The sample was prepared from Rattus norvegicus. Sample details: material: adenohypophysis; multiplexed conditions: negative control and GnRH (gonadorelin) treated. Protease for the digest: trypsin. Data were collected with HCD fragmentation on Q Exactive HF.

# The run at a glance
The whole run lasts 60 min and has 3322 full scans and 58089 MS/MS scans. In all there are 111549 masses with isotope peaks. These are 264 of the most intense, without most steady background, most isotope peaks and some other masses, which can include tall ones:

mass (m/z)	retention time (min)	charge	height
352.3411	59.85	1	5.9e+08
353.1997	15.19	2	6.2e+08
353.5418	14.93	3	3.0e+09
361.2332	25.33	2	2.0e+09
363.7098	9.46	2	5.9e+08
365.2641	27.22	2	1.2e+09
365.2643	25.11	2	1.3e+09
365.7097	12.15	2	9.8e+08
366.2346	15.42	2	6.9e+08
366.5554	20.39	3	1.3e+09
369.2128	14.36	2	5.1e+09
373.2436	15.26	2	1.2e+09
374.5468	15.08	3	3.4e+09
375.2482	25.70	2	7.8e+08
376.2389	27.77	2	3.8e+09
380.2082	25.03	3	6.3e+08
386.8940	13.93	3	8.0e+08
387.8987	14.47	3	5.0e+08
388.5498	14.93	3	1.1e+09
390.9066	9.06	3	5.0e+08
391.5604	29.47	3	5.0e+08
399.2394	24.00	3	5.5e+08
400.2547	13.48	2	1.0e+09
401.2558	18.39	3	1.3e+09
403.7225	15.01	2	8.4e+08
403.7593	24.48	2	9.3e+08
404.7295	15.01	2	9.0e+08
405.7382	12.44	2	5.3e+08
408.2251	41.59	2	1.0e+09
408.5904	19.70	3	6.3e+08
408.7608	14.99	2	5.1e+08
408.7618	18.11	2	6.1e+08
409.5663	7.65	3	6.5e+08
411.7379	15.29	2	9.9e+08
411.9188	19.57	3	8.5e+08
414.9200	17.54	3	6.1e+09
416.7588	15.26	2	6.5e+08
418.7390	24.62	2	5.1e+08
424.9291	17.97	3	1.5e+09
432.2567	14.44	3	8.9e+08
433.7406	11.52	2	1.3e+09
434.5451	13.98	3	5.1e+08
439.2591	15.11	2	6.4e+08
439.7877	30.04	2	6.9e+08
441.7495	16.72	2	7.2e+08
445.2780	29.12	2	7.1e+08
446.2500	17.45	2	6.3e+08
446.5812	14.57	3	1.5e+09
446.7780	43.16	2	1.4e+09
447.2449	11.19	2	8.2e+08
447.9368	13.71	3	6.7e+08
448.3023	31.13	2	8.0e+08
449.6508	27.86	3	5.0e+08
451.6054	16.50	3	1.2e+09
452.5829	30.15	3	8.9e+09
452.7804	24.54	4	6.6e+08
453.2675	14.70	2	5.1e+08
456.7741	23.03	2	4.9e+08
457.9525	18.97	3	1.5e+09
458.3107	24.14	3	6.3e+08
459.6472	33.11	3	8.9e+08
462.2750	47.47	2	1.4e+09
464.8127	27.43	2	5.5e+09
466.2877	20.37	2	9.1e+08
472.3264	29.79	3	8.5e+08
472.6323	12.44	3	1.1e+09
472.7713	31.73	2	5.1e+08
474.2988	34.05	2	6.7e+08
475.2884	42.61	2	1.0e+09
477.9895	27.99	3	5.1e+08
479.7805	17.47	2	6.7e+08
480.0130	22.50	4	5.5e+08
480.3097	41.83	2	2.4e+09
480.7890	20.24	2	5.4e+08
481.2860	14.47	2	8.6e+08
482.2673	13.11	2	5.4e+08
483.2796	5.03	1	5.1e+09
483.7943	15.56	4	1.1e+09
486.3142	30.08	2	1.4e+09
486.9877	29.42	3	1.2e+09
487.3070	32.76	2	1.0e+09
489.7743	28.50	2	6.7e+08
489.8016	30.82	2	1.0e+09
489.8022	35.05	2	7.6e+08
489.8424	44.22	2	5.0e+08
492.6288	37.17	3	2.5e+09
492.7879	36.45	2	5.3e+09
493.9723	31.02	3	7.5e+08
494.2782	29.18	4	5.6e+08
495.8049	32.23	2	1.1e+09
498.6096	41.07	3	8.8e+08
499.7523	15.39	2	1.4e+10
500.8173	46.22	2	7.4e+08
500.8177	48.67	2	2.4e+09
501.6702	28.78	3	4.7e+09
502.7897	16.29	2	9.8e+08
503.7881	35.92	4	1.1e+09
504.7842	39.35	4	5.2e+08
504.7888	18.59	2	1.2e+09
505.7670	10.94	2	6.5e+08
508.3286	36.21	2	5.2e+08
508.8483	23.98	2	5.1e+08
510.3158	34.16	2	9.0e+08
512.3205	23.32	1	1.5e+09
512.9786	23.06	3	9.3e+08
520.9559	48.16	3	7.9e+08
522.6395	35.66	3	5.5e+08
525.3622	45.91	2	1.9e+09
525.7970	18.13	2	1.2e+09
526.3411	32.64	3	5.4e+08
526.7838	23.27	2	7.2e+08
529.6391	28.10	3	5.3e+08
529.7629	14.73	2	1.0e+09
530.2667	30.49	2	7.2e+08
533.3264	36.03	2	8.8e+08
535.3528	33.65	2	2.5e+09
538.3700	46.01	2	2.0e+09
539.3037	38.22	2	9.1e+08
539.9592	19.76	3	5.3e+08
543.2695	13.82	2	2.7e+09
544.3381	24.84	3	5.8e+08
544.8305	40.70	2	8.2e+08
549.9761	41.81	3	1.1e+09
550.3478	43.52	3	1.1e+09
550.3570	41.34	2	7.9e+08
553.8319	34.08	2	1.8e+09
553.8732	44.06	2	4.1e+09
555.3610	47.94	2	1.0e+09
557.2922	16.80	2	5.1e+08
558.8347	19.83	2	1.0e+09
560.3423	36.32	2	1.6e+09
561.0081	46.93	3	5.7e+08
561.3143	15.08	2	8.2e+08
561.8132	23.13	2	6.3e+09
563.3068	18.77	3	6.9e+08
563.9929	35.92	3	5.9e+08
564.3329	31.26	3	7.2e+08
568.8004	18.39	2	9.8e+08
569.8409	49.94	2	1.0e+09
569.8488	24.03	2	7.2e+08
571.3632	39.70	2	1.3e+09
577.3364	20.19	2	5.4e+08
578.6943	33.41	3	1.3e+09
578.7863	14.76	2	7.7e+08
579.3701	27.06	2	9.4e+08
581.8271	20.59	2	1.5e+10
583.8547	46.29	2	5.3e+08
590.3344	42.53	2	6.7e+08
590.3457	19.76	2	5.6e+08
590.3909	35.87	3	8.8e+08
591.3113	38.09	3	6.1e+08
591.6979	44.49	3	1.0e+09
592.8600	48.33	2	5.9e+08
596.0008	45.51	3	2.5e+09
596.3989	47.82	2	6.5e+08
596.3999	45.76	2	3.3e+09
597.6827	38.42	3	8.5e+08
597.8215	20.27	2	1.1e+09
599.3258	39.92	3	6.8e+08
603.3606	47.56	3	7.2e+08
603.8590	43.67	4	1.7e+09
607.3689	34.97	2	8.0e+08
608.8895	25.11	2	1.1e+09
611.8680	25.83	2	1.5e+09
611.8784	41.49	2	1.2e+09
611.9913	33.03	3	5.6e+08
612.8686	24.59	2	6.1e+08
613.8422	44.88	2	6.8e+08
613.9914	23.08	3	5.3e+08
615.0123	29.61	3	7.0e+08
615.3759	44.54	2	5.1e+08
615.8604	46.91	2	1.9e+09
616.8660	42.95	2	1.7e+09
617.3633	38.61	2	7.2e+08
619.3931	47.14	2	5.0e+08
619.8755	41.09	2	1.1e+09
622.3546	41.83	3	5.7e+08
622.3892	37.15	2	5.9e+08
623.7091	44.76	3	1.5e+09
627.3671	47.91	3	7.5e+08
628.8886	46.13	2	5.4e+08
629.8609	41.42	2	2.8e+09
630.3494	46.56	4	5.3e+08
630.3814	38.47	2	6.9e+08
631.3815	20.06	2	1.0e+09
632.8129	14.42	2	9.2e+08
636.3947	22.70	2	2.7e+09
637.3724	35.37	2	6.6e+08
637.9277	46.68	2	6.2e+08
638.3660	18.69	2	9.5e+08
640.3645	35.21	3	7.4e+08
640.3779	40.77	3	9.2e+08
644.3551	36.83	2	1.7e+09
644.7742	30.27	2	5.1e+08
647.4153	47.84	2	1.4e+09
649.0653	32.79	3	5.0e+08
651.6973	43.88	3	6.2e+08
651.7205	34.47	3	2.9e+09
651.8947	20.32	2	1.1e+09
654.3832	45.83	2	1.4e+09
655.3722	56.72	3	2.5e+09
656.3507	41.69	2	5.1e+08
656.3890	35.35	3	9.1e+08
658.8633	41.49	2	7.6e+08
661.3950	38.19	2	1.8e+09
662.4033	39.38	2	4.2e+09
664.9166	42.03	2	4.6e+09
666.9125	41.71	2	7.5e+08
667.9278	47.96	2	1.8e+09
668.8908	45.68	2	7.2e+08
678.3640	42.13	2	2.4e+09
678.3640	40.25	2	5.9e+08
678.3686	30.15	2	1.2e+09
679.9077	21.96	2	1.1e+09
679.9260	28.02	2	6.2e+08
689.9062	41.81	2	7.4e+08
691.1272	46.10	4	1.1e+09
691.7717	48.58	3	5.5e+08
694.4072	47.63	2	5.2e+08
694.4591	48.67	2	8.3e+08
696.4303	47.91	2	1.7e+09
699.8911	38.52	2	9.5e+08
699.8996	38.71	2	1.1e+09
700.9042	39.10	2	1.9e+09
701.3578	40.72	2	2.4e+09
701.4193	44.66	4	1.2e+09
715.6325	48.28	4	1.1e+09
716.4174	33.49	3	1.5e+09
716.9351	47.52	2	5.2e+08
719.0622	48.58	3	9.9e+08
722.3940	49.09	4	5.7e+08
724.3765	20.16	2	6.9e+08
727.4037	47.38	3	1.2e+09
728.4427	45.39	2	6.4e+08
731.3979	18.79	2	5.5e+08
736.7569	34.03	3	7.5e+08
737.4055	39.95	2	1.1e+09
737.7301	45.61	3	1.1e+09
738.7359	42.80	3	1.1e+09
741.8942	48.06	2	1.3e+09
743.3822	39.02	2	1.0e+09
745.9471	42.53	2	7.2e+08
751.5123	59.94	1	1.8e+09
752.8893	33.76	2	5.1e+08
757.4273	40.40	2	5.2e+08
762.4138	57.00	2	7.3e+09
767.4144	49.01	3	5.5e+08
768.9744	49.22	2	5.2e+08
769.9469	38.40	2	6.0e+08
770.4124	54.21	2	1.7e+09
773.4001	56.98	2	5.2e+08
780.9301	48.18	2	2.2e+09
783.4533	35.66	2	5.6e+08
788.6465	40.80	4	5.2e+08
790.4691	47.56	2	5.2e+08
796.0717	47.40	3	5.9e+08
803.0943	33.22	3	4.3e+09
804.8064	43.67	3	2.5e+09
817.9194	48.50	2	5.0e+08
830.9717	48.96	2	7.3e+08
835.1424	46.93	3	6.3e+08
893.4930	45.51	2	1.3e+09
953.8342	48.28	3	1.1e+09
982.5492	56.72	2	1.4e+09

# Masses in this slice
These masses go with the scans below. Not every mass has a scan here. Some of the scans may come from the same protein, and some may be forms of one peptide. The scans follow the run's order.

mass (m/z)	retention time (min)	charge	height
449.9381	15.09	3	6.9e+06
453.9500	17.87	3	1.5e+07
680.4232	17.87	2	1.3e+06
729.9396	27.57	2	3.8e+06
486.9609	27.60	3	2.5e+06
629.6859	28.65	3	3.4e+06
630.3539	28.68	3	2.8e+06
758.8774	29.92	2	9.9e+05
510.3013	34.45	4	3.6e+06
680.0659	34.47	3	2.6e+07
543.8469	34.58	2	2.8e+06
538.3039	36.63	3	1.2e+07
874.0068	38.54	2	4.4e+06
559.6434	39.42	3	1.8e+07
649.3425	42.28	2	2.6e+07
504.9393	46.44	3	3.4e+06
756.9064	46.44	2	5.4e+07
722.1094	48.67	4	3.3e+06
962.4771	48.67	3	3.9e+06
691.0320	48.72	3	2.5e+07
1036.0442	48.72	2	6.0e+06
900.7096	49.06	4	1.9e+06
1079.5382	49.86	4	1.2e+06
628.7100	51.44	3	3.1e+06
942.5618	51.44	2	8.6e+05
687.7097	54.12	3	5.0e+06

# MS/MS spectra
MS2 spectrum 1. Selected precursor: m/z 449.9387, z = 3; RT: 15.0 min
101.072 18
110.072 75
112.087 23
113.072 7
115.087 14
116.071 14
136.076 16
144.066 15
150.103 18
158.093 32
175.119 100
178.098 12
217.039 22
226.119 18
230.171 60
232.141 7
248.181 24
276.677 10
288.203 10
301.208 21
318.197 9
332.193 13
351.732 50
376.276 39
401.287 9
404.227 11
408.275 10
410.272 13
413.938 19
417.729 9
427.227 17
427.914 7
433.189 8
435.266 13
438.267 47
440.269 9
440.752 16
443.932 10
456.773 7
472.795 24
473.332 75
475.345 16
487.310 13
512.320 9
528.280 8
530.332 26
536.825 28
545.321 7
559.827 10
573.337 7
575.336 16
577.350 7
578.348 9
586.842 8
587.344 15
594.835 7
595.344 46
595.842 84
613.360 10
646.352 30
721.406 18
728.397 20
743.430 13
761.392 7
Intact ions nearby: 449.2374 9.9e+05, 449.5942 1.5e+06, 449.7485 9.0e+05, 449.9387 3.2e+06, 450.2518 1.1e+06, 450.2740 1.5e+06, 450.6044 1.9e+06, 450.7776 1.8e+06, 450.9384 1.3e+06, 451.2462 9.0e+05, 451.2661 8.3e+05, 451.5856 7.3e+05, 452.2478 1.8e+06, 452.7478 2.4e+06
Matched peaks: 175.119 (y1); 404.227 (y3); 646.352 (y5); 351.732 (b2(2+)); 408.275 (b3(2+)); 472.795 (b4(2+)); 536.825 (b5(2+)); 587.344 (b6(2+)); 158.093 (y1-NH3); 578.348 (b6-H2O(2+)); 443.932 (p-H2O(3+)); 101.072 (immonium Q); 112.087 (immonium R-NH3); 230.171 (tag ion)
Proposed peptides:
1. [TMT6plex]-K[TMT6plex]DLEQTR (99%)
From: Unconventional myosin-Va (Myo5a, Q9QYF3)

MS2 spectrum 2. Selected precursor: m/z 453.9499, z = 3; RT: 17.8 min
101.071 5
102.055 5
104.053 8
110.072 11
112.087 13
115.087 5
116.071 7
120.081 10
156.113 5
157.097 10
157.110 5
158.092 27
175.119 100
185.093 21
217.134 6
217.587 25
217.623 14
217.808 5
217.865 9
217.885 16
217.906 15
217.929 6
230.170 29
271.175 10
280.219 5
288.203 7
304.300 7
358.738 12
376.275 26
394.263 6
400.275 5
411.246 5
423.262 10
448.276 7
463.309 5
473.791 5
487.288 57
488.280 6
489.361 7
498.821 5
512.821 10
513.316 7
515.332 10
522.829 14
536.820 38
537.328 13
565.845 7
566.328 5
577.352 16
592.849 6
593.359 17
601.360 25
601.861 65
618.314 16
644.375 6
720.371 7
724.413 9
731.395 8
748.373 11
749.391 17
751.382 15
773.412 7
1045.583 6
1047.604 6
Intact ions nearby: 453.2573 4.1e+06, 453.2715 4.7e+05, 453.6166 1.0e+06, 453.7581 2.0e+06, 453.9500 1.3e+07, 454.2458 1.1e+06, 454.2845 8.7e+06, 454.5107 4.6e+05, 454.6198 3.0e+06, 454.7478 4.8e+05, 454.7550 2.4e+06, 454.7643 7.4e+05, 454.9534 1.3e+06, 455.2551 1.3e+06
Matched peaks: 175.119 (y1); 288.203 (y2); 515.332 (y4); 644.375 (y5); 773.412 (y6); 358.738 (b2(2+)); 423.262 (b3(2+)); 487.288 (b4(2+)); 536.820 (b5(2+)); 593.359 (b6(2+)); 157.110 (y1-H2O); 158.092 (y1-NH3); 271.175 (y2-NH3); 448.276 (p-NH3(3+)); 101.071 (immonium Q); 102.055 (immonium E); 112.087 (immonium R-NH3); 230.170 (tag ion)
Proposed peptides:
1. [TMT6plex]-K[TMT6plex]EEQVLR (99%)
From: Unconventional myosin-Va (Myo5a, Q9QYF3)

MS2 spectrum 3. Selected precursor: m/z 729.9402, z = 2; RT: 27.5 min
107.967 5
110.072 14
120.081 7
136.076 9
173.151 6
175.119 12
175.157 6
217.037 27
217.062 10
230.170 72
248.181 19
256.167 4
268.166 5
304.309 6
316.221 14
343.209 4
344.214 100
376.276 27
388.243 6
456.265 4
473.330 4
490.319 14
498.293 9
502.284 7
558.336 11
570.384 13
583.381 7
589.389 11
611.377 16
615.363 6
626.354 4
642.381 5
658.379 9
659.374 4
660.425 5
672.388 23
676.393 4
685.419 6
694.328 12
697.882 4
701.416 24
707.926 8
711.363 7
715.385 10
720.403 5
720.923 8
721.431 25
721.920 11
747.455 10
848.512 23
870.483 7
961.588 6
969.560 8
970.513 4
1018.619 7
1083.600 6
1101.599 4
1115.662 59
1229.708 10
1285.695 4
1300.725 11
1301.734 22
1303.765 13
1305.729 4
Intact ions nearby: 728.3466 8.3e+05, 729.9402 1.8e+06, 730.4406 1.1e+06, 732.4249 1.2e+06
Matched peaks: 376.276 (y1); 490.319 (y2); 589.389 (y3); 660.425 (y4); 747.455 (y5); 848.512 (y6); 961.588 (y7); 1018.619 (y8); 1115.662 (y9); 558.336 (y9(2+)); 344.214 (b1); 498.293 (b3); 611.377 (b4); 870.483 (b7); 969.560 (b8); 1083.600 (b9); 316.221 (a1); 583.381 (a4); 721.431 (p-NH3(2+)); 268.166 (int. PGI); 230.170 (tag ion)
Proposed peptides:
1. [TMT6plex]-NPGITSAVNK[TMT6plex] (99%)
From: tRNA (guanine(37)-N1)-methyltransferase (Trmt5, A6HC55)

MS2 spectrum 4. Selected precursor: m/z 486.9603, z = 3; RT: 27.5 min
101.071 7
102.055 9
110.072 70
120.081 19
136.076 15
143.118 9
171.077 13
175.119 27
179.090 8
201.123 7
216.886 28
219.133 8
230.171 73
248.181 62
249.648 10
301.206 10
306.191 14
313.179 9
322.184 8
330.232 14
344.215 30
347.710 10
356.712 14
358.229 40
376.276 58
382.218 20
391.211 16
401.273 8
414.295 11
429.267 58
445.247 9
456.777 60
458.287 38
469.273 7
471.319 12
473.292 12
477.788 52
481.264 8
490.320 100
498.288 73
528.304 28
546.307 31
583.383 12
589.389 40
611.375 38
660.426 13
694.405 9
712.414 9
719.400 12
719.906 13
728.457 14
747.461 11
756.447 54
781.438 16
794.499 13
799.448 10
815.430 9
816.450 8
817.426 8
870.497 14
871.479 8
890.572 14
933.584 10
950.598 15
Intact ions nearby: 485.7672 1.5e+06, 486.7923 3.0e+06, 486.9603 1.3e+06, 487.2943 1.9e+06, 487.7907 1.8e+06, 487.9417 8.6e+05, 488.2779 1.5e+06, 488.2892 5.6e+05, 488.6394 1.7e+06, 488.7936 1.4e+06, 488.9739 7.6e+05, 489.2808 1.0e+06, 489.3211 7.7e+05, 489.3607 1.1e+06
Same neutral mass as scan 3, at another charge and at about the same time. Recurring here: that scan's b3, b4, b7, y1, y2, y3, y4 and y5.
Matched peaks: 376.276 (y1); 490.320 (y2); 589.389 (y3); 660.426 (y4); 747.461 (y5); 344.215 (b1); 498.288 (b3); 611.375 (b4); 712.414 (b5); 799.448 (b6); 870.497 (b7); 473.292 (y2-NH3); 481.264 (b3-NH3); 694.405 (b5-H2O); 781.438 (b6-H2O); 230.171 (tag ion)
Proposed peptides:
1. [TMT6plex]-NPGITSAVNK[TMT6plex] (99%)
From: tRNA (guanine(37)-N1)-methyltransferase (Trmt5, A6HC55)

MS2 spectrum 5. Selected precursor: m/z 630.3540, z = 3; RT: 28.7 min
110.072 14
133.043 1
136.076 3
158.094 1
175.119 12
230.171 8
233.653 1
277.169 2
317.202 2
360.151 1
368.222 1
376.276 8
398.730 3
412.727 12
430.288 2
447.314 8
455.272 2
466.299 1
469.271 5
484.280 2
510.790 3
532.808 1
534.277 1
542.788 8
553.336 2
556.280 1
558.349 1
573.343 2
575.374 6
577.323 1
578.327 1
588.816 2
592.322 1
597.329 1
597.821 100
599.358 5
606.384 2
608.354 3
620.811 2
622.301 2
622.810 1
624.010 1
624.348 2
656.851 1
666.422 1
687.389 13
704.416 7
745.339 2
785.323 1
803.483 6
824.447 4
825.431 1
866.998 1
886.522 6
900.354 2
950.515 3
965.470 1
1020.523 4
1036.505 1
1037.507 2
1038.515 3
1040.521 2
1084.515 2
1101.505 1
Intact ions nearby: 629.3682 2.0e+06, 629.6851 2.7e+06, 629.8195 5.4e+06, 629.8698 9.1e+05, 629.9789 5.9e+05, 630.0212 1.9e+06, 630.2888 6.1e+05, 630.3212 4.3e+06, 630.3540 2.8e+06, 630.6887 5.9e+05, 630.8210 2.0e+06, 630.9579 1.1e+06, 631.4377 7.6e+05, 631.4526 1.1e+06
Matched peaks: 376.276 (y1); 447.314 (y2); 575.374 (y3); 704.416 (y4); 803.483 (y5); 950.515 (y6); 573.343 (b3); 687.389 (b4); 824.447 (b5); 412.727 (b5(2+)); 469.271 (b6(2+)); 542.788 (b7(2+)); 592.322 (b8(2+)); 430.288 (y2-NH3); 558.349 (y3-NH3); 886.522 (y6-CH4SO); 534.277 (b7-NH3(2+)); 608.354 (p-CH4SO(3+)); 624.010 (p-NH3(3+)); 110.072 (immonium H); 230.171 (tag ion); 624.348 (p-NH3(3+) M+1)
Proposed peptides:
1. [TMT6plex]-ETLNHLM[Oxidation]VEQAK[TMT6plex] picked at isotope +2 (99%)
From: Unconventional myosin-Va (Myo5a, Q9QYF3)

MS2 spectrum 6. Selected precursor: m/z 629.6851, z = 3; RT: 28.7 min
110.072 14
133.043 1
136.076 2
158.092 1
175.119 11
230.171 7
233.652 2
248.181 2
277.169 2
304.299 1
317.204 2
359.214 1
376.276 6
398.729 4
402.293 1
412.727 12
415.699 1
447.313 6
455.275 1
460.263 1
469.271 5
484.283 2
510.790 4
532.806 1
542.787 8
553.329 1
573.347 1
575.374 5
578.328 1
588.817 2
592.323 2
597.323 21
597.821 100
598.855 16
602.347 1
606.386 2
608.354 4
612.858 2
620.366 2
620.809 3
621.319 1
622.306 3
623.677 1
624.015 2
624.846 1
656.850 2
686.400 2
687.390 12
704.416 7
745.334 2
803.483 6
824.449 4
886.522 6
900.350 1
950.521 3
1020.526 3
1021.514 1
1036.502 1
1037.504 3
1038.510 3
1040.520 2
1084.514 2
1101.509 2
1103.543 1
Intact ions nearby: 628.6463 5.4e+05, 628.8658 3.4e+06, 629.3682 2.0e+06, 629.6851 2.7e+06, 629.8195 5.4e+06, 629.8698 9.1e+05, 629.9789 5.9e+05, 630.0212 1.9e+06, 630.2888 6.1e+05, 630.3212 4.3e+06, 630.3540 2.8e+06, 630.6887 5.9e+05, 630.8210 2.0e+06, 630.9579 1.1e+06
Matched peaks: 376.276 (y1); 447.313 (y2); 575.374 (y3); 704.416 (y4); 803.483 (y5); 950.521 (y6); 359.214 (b1); 460.263 (b2); 573.347 (b3); 687.390 (b4); 824.449 (b5); 412.727 (b5(2+)); 469.271 (b6(2+)); 542.787 (b7(2+)); 592.323 (b8(2+)); 656.850 (b9(2+)); 686.400 (y4-H2O); 886.522 (y6-CH4SO); 608.354 (p-CH4SO(3+)); 624.015 (p-NH3(3+)); 110.072 (immonium H); 230.171 (tag ion)
Proposed peptides:
1. [TMT6plex]-ETLNHLM[Oxidation]VEQAK[TMT6plex] (99%)
From: Unconventional myosin-Va (Myo5a, Q9QYF3)

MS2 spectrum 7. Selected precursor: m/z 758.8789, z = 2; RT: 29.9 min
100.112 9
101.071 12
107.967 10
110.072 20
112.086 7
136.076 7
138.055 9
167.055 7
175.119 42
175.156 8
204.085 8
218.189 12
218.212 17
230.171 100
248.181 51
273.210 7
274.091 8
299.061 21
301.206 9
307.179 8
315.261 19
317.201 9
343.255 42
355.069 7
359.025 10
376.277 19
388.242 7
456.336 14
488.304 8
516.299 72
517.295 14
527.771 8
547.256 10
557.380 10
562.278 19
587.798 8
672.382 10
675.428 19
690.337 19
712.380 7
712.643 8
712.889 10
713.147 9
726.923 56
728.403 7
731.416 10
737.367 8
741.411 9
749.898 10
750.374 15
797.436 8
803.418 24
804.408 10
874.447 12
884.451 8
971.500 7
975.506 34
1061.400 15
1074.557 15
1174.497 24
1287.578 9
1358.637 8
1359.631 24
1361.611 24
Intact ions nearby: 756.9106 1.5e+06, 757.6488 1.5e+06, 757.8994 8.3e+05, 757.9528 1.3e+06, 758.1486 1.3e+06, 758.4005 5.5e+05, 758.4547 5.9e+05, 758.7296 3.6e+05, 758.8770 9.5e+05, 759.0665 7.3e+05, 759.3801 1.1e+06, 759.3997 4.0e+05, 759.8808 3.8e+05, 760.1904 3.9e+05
Matched peaks: 175.119 (y1); 1061.400 (y8); 1174.497 (y9); 343.255 (b1); 456.336 (b2); 557.380 (b3); 315.261 (a1); 750.374 (p-NH3(2+)); 101.071 (immonium Q); 112.086 (immonium R-NH3); 136.076 (immonium Y); 230.171 (tag ion)
Proposed peptides:
1. [TMT6plex]-ILTYSC[Carbamidomethyl]C[Carbamidomethyl]SQR (90%)
From: Solute carrier family 15 member 4 (Slc15a4, O09014)
Probably co-isolated: [TMT6plex]-ASQPPSSSTQVTAIQC[Carbamidomethyl]NIR, 3+, precursor 758.73. Ions: 516.299 (b3); 562.278 (y4); 690.337 (y5); 797.436 (b6); 803.418 (y6); 971.500 (b8); 975.506 (y8)

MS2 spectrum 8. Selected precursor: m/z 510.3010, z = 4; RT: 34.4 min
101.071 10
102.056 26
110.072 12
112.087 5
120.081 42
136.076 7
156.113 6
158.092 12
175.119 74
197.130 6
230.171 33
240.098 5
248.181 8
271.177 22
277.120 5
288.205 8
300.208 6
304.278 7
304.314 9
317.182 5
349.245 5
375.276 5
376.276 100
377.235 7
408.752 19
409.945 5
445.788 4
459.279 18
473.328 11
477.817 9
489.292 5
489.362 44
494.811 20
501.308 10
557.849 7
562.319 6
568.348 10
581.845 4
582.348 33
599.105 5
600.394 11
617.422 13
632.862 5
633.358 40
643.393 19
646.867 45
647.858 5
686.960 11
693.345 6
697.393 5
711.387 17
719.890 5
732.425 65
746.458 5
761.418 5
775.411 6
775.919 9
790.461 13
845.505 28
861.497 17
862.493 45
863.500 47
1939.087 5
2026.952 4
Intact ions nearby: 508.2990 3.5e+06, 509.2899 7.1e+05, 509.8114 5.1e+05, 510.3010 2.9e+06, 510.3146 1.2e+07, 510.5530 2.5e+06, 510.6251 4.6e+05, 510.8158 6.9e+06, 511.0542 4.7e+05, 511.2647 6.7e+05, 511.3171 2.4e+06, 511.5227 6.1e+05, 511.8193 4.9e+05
Matched peaks: 376.276 (y1); 489.362 (y2); 617.422 (y3); 746.458 (y4); 408.752 (b3(2+)); 459.279 (b4(2+)); 582.348 (b6(2+)); 646.867 (b7(2+)); 711.387 (b8(2+)); 775.411 (b9(2+)); 600.394 (y3-NH3); 101.071 (immonium Q); 102.056 (immonium E); 120.081 (immonium F); 230.171 (tag ion); 775.919 (b9(2+) M+1)
Proposed peptides:
1. [TMT6plex]-NK[TMT6plex]DTVFEEQIK[TMT6plex] (99%)
From: Unconventional myosin-Va (Myo5a, Q9QYF3)

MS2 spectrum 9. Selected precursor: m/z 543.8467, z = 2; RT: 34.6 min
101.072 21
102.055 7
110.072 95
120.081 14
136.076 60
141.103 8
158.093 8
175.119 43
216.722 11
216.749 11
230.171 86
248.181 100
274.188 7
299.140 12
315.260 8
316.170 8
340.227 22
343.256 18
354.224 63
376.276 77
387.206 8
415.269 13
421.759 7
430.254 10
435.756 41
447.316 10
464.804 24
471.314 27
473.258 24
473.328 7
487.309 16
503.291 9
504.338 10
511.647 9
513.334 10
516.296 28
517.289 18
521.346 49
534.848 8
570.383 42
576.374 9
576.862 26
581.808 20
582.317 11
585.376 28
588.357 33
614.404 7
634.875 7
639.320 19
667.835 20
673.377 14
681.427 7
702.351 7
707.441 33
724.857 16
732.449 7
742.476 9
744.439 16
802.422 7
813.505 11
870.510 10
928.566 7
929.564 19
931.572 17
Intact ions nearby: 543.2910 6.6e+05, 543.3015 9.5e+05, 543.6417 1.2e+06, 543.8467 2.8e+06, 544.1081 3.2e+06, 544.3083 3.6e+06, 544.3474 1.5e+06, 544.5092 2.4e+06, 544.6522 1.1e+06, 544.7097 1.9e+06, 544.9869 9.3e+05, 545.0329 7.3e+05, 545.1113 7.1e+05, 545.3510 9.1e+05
Matched peaks: 175.119 (y1); 274.188 (y2); 744.439 (y7); 343.256 (b1); 614.404 (b4); 813.505 (b6); 158.093 (y1-NH3); 315.260 (a1); 101.072 (immonium Q); 230.171 (tag ion)
Proposed peptides:
1. [TMT6plex]-LSIAQAVR (90%)
From: Epiplakin 1 (Eppk1, A0A8I6AHY5)

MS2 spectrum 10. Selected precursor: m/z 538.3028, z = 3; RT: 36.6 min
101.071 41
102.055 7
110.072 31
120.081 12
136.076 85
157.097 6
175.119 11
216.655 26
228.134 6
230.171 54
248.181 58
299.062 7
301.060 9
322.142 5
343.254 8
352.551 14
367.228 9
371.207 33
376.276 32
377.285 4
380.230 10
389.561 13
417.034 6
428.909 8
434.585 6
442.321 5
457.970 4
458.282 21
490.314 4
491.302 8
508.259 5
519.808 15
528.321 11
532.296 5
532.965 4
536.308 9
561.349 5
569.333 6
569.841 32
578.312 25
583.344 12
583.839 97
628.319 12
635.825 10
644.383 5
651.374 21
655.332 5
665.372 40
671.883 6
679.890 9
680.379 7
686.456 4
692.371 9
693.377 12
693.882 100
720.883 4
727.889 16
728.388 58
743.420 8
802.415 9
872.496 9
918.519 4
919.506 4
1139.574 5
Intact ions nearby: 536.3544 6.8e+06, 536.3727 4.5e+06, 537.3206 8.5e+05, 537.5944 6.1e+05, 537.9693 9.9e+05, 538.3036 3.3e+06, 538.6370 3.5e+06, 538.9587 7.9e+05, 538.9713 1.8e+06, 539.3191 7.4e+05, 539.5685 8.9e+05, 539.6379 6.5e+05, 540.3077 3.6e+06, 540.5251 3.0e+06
Matched peaks: none made
Proposed peptides: none found

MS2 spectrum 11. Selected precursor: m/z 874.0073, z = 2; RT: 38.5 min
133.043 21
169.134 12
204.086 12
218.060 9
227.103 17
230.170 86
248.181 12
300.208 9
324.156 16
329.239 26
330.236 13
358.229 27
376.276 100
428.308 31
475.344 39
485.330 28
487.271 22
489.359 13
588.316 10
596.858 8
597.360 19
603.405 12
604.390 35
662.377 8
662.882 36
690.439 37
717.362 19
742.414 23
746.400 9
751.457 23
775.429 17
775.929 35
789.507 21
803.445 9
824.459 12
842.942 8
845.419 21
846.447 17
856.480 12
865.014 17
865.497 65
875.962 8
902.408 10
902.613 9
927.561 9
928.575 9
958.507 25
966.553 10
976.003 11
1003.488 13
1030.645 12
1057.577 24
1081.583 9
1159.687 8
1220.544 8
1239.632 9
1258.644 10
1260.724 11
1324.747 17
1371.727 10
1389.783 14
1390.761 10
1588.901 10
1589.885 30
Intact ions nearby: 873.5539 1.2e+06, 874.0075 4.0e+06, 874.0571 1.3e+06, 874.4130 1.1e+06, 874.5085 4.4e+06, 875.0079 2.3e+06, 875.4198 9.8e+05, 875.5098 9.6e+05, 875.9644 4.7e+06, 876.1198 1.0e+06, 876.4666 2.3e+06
Matched peaks: 376.276 (y1); 489.359 (y2); 603.405 (y3); 690.439 (y4); 789.507 (y5); 1030.645 (y7); 1159.687 (y8); 1260.724 (y9); 1389.783 (y10); 358.229 (b1); 487.271 (b2); 588.316 (b3); 717.362 (b4); 845.419 (b5); 958.507 (b6); 1057.577 (b7); 1258.644 (b9); 1371.727 (b10); 330.236 (a1); 865.014 (p-H2O(2+)); 865.497 (p-NH3(2+)); 230.170 (tag ion)
Proposed peptides:
1. [TMT6plex]-QETEQLVSNLK[TMT6plex] (99%)
From: Unconventional myosin-Va (Myo5a, Q9QYF3)

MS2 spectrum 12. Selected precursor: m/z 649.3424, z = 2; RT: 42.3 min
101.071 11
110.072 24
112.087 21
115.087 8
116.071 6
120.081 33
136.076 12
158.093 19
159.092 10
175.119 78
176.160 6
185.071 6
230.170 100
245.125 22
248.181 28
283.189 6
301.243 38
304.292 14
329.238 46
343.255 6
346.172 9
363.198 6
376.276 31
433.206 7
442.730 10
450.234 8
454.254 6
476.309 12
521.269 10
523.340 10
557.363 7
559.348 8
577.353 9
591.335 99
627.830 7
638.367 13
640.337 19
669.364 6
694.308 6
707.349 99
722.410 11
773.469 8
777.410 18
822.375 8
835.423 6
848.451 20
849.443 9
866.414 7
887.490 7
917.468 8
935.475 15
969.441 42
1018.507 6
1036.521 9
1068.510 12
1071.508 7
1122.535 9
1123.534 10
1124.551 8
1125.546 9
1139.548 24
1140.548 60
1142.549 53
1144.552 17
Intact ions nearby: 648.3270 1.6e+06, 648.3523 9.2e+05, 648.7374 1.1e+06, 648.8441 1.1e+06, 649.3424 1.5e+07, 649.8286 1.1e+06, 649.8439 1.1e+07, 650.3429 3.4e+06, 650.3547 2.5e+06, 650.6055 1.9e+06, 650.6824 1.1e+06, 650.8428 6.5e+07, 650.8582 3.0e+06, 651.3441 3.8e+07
Matched peaks: 175.119 (y1); 363.198 (y3); 450.234 (y4); 521.269 (y5); 707.349 (y6); 822.375 (y7); 969.441 (y8); 329.238 (b1); 476.309 (b2); 591.335 (b3); 777.410 (b4); 848.451 (b5); 935.475 (b6); 1036.521 (b7); 158.093 (y1-NH3); 245.125 (y2-NH3); 346.172 (y3-NH3); 433.206 (y4-NH3); 917.468 (b6-H2O); 301.243 (a1); 640.337 (p-H2O(2+)); 112.087 (immonium R-NH3); 120.081 (immonium F); 159.092 (immonium W); 230.170 (tag ion)
Proposed peptides:
1. [TMT6plex]-VFDWASTSR (99%)
From: ATPase family AAA domain-containing protein 3A (Atad3a, Q3KRE0)

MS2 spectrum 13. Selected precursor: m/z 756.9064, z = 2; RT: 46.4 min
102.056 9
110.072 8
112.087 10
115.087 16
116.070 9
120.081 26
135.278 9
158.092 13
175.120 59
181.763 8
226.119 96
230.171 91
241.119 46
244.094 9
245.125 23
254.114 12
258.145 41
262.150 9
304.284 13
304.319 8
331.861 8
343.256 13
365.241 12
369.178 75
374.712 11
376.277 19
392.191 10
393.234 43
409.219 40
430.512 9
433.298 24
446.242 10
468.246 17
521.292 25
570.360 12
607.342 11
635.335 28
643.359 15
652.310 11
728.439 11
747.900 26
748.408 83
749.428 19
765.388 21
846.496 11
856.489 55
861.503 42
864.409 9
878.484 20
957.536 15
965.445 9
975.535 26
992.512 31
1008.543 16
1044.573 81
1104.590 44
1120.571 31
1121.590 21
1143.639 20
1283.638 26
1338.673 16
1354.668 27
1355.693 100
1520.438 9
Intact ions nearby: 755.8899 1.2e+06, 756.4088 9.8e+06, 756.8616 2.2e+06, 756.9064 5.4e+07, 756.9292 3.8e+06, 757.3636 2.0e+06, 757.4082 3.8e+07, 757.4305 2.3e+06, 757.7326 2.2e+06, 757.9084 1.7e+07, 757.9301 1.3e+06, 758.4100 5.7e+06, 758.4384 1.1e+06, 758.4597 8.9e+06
Matched peaks: 175.120 (y1); 262.150 (y2); 409.219 (y3); 652.310 (y5); 765.388 (y6); 878.484 (y7); 992.512 (y8); 1120.571 (y9); 393.234 (b1); 521.292 (b2); 635.335 (b3); 748.408 (b4); 861.503 (b5); 975.535 (b6); 1104.590 (b7); 1338.673 (b9); 158.092 (y1-NH3); 245.125 (y2-NH3); 392.191 (y3-NH3); 957.536 (b6-H2O); 365.241 (a1); 607.342 (a3); 747.900 (p-H2O(2+)); 102.056 (immonium E); 112.087 (immonium R-NH3); 120.081 (immonium F); 230.171 (tag ion)
Proposed peptides:
1. [TMT6plex]-YQNLLNEFSR (99%)
From: Unconventional myosin-Va (Myo5a, Q9QYF3)

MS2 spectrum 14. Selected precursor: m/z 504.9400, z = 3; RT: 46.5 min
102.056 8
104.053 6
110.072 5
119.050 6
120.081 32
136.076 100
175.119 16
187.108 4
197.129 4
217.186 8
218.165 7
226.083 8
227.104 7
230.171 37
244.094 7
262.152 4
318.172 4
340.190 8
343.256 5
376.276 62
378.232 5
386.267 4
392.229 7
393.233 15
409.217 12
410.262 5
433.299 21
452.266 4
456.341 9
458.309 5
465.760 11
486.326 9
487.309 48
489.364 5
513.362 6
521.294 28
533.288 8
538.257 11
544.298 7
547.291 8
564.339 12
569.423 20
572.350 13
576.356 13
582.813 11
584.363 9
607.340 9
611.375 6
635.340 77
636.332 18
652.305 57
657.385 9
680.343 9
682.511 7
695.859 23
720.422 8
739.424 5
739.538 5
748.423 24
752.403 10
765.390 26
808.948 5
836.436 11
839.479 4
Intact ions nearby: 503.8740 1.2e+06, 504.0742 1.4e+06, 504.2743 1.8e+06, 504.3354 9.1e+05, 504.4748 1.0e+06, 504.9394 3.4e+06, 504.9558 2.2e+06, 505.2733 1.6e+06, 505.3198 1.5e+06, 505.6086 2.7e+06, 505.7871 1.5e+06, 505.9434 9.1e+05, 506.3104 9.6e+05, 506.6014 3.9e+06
The same neutral mass as scan 13, at another charge and at about the same time. Shared peaks include that scan's b2, b3, b4, y1, y2, y3, y5 and y6.
Matched peaks: 175.119 (y1); 262.152 (y2); 409.217 (y3); 538.257 (y4); 652.305 (y5); 765.390 (y6); 393.233 (b1); 521.294 (b2); 635.340 (b3); 748.423 (b4); 607.340 (a3); 720.422 (a4); 226.083 (int. NE-H2O); 244.094 (int. NE); 102.056 (immonium E); 120.081 (immonium F); 136.076 (immonium Y); 230.171 (tag ion)
Proposed peptides:
1. [TMT6plex]-YQNLLNEFSR (99%)
From: Unconventional myosin-Va (Myo5a, Q9QYF3)

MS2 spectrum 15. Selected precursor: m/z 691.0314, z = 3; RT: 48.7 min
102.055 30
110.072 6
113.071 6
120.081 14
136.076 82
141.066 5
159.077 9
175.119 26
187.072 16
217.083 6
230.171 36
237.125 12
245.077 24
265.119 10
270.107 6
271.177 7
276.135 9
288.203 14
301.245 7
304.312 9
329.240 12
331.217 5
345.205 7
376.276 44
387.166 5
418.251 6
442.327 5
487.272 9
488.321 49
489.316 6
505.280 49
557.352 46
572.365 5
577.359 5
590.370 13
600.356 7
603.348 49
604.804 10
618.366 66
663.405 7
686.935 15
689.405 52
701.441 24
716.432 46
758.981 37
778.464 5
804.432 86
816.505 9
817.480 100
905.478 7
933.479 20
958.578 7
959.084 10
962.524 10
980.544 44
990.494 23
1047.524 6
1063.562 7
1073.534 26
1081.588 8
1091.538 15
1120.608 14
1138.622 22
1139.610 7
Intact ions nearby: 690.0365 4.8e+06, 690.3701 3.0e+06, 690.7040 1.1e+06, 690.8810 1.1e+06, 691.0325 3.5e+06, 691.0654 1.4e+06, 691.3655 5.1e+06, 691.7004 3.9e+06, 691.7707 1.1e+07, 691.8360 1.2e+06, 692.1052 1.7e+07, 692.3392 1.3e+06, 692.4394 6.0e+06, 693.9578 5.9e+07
Matched peaks: 175.119 (y1); 288.203 (y2); 488.321 (y4); 603.348 (y5); 716.432 (y6); 817.480 (y7); 980.544 (y8); 1081.588 (y9); 1138.622 (y10); 331.217 (b1); 418.251 (b2); 505.280 (b3); 618.366 (b4); 689.405 (b5); 804.432 (b6); 933.479 (b7); 990.494 (b8); 1091.538 (b9); 271.177 (y2-NH3); 962.524 (y8-H2O); 1120.608 (y10-H2O); 487.272 (b3-H2O); 600.356 (b4-H2O); 1073.534 (b9-H2O); 590.370 (a4); 905.478 (a7); 141.066 (int. GT-H2O); 159.077 (int. GT); 187.072 (int. AD); 217.083 (int. DE-CO); 237.125 (int. TY-CO); 245.077 (int. DE); 265.119 (int. TY); 102.055 (immonium E); 136.076 (immonium Y); 230.171 (tag ion)
Proposed peptides:
1. [TMT6plex]-TSSIADEGTYTLDSILR (99%)
From: Unconventional myosin-Va (Myo5a, Q9QYF3)

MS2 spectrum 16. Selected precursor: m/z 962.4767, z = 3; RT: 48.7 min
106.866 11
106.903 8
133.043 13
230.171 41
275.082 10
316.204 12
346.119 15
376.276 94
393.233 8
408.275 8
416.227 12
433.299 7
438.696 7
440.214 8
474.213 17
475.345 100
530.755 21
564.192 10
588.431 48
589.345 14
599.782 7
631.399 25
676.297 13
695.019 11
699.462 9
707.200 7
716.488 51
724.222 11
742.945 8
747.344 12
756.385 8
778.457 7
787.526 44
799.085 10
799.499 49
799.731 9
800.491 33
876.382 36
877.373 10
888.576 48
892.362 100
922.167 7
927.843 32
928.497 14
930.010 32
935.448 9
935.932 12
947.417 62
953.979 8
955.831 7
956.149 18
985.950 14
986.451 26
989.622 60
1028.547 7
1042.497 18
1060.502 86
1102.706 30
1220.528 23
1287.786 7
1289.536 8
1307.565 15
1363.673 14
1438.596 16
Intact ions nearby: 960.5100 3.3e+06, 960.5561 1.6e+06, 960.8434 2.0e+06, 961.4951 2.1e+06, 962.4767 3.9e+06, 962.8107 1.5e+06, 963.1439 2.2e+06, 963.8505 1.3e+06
Matched peaks: 376.276 (y1); 475.345 (y2); 588.431 (y3); 716.488 (y4); 787.526 (y5); 888.576 (y6); 989.622 (y7); 1102.706 (y8); 1287.786 (y10); 676.297 (b4); 747.344 (b5); 876.382 (b6); 947.417 (b7); 1060.502 (b8); 1220.528 (b9); 1307.565 (b10); 1438.596 (b11); 699.462 (y4-NH3); 1042.497 (b8-H2O); 275.082 (int. C[Carbamidomethyl]N); 346.119 (int. C[Carbamidomethyl]NA); 133.043 (immonium C(cam)); 230.171 (tag ion)
Proposed peptides:
1. [TMT6plex]-TDDDAEAIC[Carbamidomethyl]SMC[Carbamidomethyl]NALTTAQIVK[TMT6plex] (99%)
From: Unconventional myosin-Va (Myo5a, Q9QYF3)

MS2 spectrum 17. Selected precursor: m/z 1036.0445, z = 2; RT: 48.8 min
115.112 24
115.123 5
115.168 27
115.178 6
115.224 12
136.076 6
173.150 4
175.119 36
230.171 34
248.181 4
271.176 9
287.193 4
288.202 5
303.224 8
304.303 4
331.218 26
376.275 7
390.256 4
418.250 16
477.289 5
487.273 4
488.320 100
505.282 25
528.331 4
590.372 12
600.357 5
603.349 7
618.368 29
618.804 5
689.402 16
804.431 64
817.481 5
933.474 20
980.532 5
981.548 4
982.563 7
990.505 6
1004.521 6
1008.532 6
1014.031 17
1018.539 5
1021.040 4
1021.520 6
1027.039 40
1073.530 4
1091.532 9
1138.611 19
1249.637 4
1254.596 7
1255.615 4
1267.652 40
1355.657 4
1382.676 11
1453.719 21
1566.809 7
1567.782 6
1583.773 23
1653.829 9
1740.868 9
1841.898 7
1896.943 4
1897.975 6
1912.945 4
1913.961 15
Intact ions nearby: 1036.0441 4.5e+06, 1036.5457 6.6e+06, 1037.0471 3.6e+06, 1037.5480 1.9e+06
Same neutral mass as scan 15, in a different charge state and at about the same time. Shared peaks include scan 15's b9, y1, y2, y4, y5, y7, y8 and y10.
Matched peaks: 175.119 (y1); 288.202 (y2); 488.320 (y4); 603.349 (y5); 817.481 (y7); 980.532 (y8); 1138.611 (y10); 1267.652 (y11); 1382.676 (y12); 1453.719 (y13); 1566.809 (y14); 1653.829 (y15); 1740.868 (y16); 331.218 (b1); 418.250 (b2); 505.282 (b3); 618.368 (b4); 689.402 (b5); 804.431 (b6); 933.474 (b7); 990.505 (b8); 1091.532 (b9); 1254.596 (b10); 1355.657 (b11); 1583.773 (b13); 1896.943 (b16); 271.176 (y2-NH3); 1249.637 (y11-H2O); 487.273 (b3-H2O); 600.357 (b4-H2O); 1073.530 (b9-H2O); 303.224 (a1); 390.256 (a2); 477.289 (a3); 590.372 (a4); 1027.039 (p-H2O(2+)); 136.076 (immonium Y); 230.171 (tag ion)
Proposed peptides:
1. [TMT6plex]-TSSIADEGTYTLDSILR (99%)
From: Unconventional myosin-Va (Myo5a, Q9QYF3)

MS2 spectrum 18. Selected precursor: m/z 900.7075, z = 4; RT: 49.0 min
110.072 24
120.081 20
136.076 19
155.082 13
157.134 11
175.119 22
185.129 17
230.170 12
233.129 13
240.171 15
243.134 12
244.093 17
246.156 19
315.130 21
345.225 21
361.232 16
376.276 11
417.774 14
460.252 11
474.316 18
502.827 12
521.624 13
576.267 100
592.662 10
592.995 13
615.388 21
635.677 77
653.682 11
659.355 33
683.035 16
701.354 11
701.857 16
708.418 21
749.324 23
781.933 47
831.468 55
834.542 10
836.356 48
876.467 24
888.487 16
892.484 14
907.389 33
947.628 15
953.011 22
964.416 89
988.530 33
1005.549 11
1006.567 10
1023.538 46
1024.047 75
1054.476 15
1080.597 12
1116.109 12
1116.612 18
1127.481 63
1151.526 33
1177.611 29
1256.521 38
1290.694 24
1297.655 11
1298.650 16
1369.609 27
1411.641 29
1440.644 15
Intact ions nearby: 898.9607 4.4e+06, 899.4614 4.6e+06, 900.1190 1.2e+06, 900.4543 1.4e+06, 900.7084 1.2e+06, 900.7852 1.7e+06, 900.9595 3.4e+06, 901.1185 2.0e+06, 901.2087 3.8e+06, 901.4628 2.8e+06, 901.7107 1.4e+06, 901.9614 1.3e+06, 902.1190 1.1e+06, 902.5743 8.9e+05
Matched peaks: 175.119 (y1); 246.156 (y2); 345.225 (y3); 460.252 (y4); 749.324 (y6); 836.356 (y7); 907.389 (y8); 964.416 (y9); 1127.481 (y10); 1256.521 (y11); 1369.609 (y12); 1440.644 (y13); 361.232 (b5(2+)); 834.542 (b6); 417.774 (b6(2+)); 947.628 (b7); 474.316 (b7(2+)); 502.827 (b8(2+)); 615.388 (b11(2+)); 708.418 (b13(2+)); 781.933 (b14(2+)); 831.468 (b15(2+)); 888.487 (b16(2+)); 953.011 (b17(2+)); 988.530 (b18(2+)); 1024.047 (b19(2+)); 1080.597 (b20(2+)); 1116.109 (b21(2+)); 155.082 (int. GP); 157.134 (int. AL-CO); 185.129 (int. AL); 243.134 (int. LE); 244.093 (int. NE); 315.130 (int. NEA); 110.072 (immonium H); 136.076 (immonium Y); 230.170 (tag ion); 1116.612 (b21(2+) M+1)
Proposed peptides:
1. [TMT6plex]-ILGAHILGPGAGEM[Oxidation]VNEAALALEYGASC[Carbamidomethyl]EDVAR (99%)
From: Dihydrolipoyl dehydrogenase, mitochondrial (Dld, Q6P6R2)
Probably co-isolated: [TMT6plex]-LFQEEFPGIPYPPDAAVEC[Carbamidomethyl]HR, 3+, precursor 901.12. Ions: 876.467 (b5); 1023.538 (b6); 1054.476 (y9); 1151.526 (y10); 1177.611 (b8); 1290.694 (b9); 1411.641 (y12)

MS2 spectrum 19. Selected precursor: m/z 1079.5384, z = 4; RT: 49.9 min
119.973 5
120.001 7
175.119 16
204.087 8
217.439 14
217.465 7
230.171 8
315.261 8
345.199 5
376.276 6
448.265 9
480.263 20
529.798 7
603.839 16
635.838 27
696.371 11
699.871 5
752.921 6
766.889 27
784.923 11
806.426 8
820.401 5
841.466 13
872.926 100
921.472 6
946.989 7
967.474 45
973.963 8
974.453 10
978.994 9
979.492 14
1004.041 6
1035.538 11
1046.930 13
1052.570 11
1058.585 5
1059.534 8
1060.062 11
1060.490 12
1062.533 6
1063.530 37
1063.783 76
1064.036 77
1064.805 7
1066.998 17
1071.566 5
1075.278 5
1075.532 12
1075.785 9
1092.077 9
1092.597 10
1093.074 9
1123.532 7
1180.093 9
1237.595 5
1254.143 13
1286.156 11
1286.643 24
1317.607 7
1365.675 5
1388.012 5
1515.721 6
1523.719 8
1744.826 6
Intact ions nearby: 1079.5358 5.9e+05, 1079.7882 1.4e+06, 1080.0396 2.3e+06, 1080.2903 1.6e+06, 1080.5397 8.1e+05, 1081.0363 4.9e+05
Matched peaks: 175.119 (y1); 1060.490 (y9); 766.889 (y11(2+)); 1744.826 (y13); 872.926 (y13(2+)); 973.963 (y15(2+)); 1066.998 (y16(2+)); 1123.532 (y17(2+)); 1180.093 (y18(2+)); 1237.595 (y19(2+)); 1317.607 (y20(2+)); 480.263 (b6(2+)); 1058.585 (b7); 529.798 (b7(2+)); 635.838 (b9(2+)); 699.871 (b10(2+)); 784.923 (b12(2+)); 841.466 (b13(2+)); 921.472 (b14(2+)); 978.994 (b15(2+)); 1035.538 (b16(2+)); 1092.077 (b17(2+)); 1286.156 (b20(2+)); 1515.721 (y11-NH3); 315.261 (a1); 1075.278 (p-NH3(4+)); 230.171 (tag ion); 979.492 (b15(2+) M+1); 1075.532 (p-NH3(4+) M+1); 1075.785 (p-NH3(4+) M+2)
Proposed peptides:
1. [TMT6plex]-IM[Oxidation]RPTDVPDQGLLC[Carbamidomethyl]DLLWSDPDK[TMT6plex]DVQGWGENDR (90%)
From: Serine/threonine-protein phosphatase PP1-alpha catalytic subunit (Ppp1ca, P62138)

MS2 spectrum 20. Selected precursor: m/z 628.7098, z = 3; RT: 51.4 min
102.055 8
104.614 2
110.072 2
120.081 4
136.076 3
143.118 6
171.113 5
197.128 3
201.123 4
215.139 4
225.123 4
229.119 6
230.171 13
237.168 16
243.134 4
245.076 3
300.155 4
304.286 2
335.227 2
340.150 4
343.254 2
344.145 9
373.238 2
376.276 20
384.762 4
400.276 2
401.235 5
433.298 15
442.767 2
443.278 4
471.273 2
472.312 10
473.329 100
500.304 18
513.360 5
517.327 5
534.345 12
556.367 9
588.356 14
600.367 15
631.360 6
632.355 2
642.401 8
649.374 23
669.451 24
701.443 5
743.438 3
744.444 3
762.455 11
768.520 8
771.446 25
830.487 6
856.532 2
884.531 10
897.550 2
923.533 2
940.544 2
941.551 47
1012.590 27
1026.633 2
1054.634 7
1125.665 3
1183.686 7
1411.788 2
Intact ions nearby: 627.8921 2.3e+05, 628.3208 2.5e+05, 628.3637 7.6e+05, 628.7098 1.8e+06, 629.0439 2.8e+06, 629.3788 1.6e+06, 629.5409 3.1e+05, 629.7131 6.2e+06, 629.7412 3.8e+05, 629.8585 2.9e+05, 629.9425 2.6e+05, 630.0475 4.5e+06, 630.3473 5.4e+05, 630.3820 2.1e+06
Matched peaks: 376.276 (y1); 473.329 (y2); 237.168 (y2(2+)); 588.356 (y3); 701.443 (y4); 830.487 (y5); 343.254 (b1); 400.276 (b2); 513.360 (b3); 642.401 (b4); 771.446 (b5); 884.531 (b6); 941.551 (b7); 1054.634 (b8); 1183.686 (b9); 1411.788 (b11); 923.533 (b7-H2O); 856.532 (a6); 143.118 (int. GL-CO); 171.113 (int. GL); 201.123 (int. LD-CO); 215.139 (int. LE-CO); 225.123 (int. LE-H2O); 229.119 (int. LD); 243.134 (int. LE); 300.155 (int. GLE); 102.055 (immonium E); 230.171 (tag ion)
Proposed peptides:
1. [TMT6plex]-LGLEELGIELDPK[TMT6plex] (99%)
From: Dihydrolipoyl dehydrogenase, mitochondrial (Dld, Q6P6R2)

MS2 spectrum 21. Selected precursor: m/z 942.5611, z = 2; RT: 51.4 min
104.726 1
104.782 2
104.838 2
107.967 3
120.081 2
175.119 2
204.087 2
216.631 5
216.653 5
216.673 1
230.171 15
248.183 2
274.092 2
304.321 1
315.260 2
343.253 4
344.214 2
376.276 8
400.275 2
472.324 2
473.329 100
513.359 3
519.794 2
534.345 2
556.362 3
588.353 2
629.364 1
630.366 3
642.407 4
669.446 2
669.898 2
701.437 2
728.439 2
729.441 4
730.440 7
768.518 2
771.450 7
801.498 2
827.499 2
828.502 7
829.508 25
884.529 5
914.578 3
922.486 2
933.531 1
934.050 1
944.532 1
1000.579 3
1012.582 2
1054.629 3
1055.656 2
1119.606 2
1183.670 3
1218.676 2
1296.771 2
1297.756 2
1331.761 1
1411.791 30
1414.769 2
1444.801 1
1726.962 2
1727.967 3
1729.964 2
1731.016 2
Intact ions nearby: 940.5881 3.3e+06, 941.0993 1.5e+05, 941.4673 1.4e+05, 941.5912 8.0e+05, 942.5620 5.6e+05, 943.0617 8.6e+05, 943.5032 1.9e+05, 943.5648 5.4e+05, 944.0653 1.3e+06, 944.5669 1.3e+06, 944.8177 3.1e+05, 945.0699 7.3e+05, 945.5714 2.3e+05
The same neutral mass as scan 20, in a different charge state and at about the same time. Shared peaks include scan 20's b6, b8, b9, b11, y1, y2, y3 and y4.
Matched peaks: 376.276 (y1); 473.329 (y2); 588.353 (y3); 701.437 (y4); 1000.579 (y7); 343.253 (b1); 400.275 (b2); 513.359 (b3); 642.407 (b4); 771.450 (b5); 884.529 (b6); 1054.629 (b8); 1183.670 (b9); 1296.771 (b10); 1411.791 (b11); 315.260 (a1); 934.050 (p-NH3(2+)); 230.171 (tag ion)
Proposed peptides:
1. [TMT6plex]-LGLEELGIELDPK[TMT6plex] (99%)
From: Dihydrolipoyl dehydrogenase, mitochondrial (Dld, Q6P6R2)

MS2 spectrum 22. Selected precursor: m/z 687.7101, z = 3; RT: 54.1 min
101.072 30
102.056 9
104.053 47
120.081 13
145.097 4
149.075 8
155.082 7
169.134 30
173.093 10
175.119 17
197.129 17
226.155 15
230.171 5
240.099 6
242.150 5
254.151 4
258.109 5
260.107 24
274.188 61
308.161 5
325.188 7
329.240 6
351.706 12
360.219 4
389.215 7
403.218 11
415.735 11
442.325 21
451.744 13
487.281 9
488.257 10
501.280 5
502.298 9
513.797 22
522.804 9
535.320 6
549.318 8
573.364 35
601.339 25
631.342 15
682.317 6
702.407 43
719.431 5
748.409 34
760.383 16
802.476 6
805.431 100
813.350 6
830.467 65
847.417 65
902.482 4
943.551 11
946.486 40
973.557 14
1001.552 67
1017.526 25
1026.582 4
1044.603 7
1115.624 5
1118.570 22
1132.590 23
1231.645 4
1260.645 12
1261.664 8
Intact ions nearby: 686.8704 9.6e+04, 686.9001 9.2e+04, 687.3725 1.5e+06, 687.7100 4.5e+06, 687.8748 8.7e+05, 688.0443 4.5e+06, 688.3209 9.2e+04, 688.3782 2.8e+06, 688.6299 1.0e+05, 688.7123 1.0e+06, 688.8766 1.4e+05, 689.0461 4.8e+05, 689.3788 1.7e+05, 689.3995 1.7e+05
Matched peaks: 175.119 (y1); 274.188 (y2); 389.215 (y3); 502.298 (y4); 631.342 (y5); 760.383 (y6); 847.417 (y7); 946.486 (y8); 1017.526 (y9); 1118.570 (y10); 1231.645 (y11); 329.240 (b1); 442.325 (b2); 573.364 (b3); 702.407 (b4); 830.467 (b5); 943.551 (b6); 1044.603 (b7); 1026.582 (b7-H2O); 802.476 (a5); 145.097 (int. TA-CO); 155.082 (int. TA-H2O); 173.093 (int. TA); 240.099 (int. EQ-H2O); 242.150 (int. QL); 258.109 (int. EQ); 101.072 (immonium Q); 102.056 (immonium E); 104.053 (immonium M); 230.171 (tag ion)
Proposed peptides:
1. [TMT6plex]-VLMEQLTAVSEELDVR (99%)
From: Unconventional myosin-Va (Myo5a, Q9QYF3)

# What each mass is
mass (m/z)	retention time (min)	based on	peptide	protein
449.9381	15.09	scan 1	[TMT6plex]-K[TMT6plex]DLEQTR	Myo5a
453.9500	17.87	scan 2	[TMT6plex]-K[TMT6plex]EEQVLR	Myo5a
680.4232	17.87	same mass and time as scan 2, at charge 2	[TMT6plex]-K[TMT6plex]EEQVLR	Myo5a
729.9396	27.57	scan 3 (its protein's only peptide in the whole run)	[TMT6plex]-NPGITSAVNK[TMT6plex]	Trmt5 (rests on one peptide)
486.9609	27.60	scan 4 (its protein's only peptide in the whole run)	[TMT6plex]-NPGITSAVNK[TMT6plex]	Trmt5 (rests on one peptide)
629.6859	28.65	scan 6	[TMT6plex]-ETLNHLM[Oxidation]VEQAK[TMT6plex]	Myo5a
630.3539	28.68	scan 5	[TMT6plex]-ETLNHLM[Oxidation]VEQAK[TMT6plex] picked at isotope +2	Myo5a
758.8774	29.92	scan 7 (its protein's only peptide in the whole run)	[TMT6plex]-ILTYSC[Carbamidomethyl]C[Carbamidomethyl]SQR	Slc15a4 (rests on one peptide)
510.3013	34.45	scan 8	[TMT6plex]-NK[TMT6plex]DTVFEEQIK[TMT6plex]	Myo5a
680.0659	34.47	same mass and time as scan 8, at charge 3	[TMT6plex]-NK[TMT6plex]DTVFEEQIK[TMT6plex]	Myo5a
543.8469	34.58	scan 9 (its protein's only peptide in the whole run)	[TMT6plex]-LSIAQAVR	Eppk1 (rests on one peptide)
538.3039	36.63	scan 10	not assigned	-
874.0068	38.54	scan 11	[TMT6plex]-QETEQLVSNLK[TMT6plex]	Myo5a
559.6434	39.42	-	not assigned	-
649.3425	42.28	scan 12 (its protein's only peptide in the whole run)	[TMT6plex]-VFDWASTSR	Atad3a (rests on one peptide)
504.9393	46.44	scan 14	[TMT6plex]-YQNLLNEFSR	Myo5a
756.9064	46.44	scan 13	[TMT6plex]-YQNLLNEFSR	Myo5a
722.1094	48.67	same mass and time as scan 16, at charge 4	[TMT6plex]-TDDDAEAIC[Carbamidomethyl]SMC[Carbamidomethyl]NALTTAQIVK[TMT6plex]	Myo5a
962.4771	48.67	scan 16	[TMT6plex]-TDDDAEAIC[Carbamidomethyl]SMC[Carbamidomethyl]NALTTAQIVK[TMT6plex]	Myo5a
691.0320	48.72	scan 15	[TMT6plex]-TSSIADEGTYTLDSILR	Myo5a
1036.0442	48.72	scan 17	[TMT6plex]-TSSIADEGTYTLDSILR	Myo5a
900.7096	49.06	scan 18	[TMT6plex]-ILGAHILGPGAGEM[Oxidation]VNEAALALEYGASC[Carbamidomethyl]EDVAR	Dld
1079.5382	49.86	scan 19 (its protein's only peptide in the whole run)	[TMT6plex]-IM[Oxidation]RPTDVPDQGLLC[Carbamidomethyl]DLLWSDPDK[TMT6plex]DVQGWGENDR	Ppp1ca (rests on one peptide)
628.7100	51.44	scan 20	[TMT6plex]-LGLEELGIELDPK[TMT6plex]	Dld
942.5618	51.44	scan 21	[TMT6plex]-LGLEELGIELDPK[TMT6plex]	Dld
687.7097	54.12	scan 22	[TMT6plex]-VLMEQLTAVSEELDVR	Myo5a

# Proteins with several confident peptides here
- Scans 1, 2, 5, 6, 8, 11, 13, 14, 15, 16, 17 and 22: 9 peptides of Unconventional myosin-Va (Myo5a, Q9QYF3). These scans cover residues 568-578, 997-1003, 1018-1028, 1039-1050, 1078-1087, 1179-1185, 1247-1262, 1623-1639 and 1733-1754 of its 1828 residues.
- Scans 18, 20 and 21: 2 peptides of Dihydrolipoyl dehydrogenase, mitochondrial (Dld, Q6P6R2). These scans cover residues 322-334 and 450-482 of its 509 residues.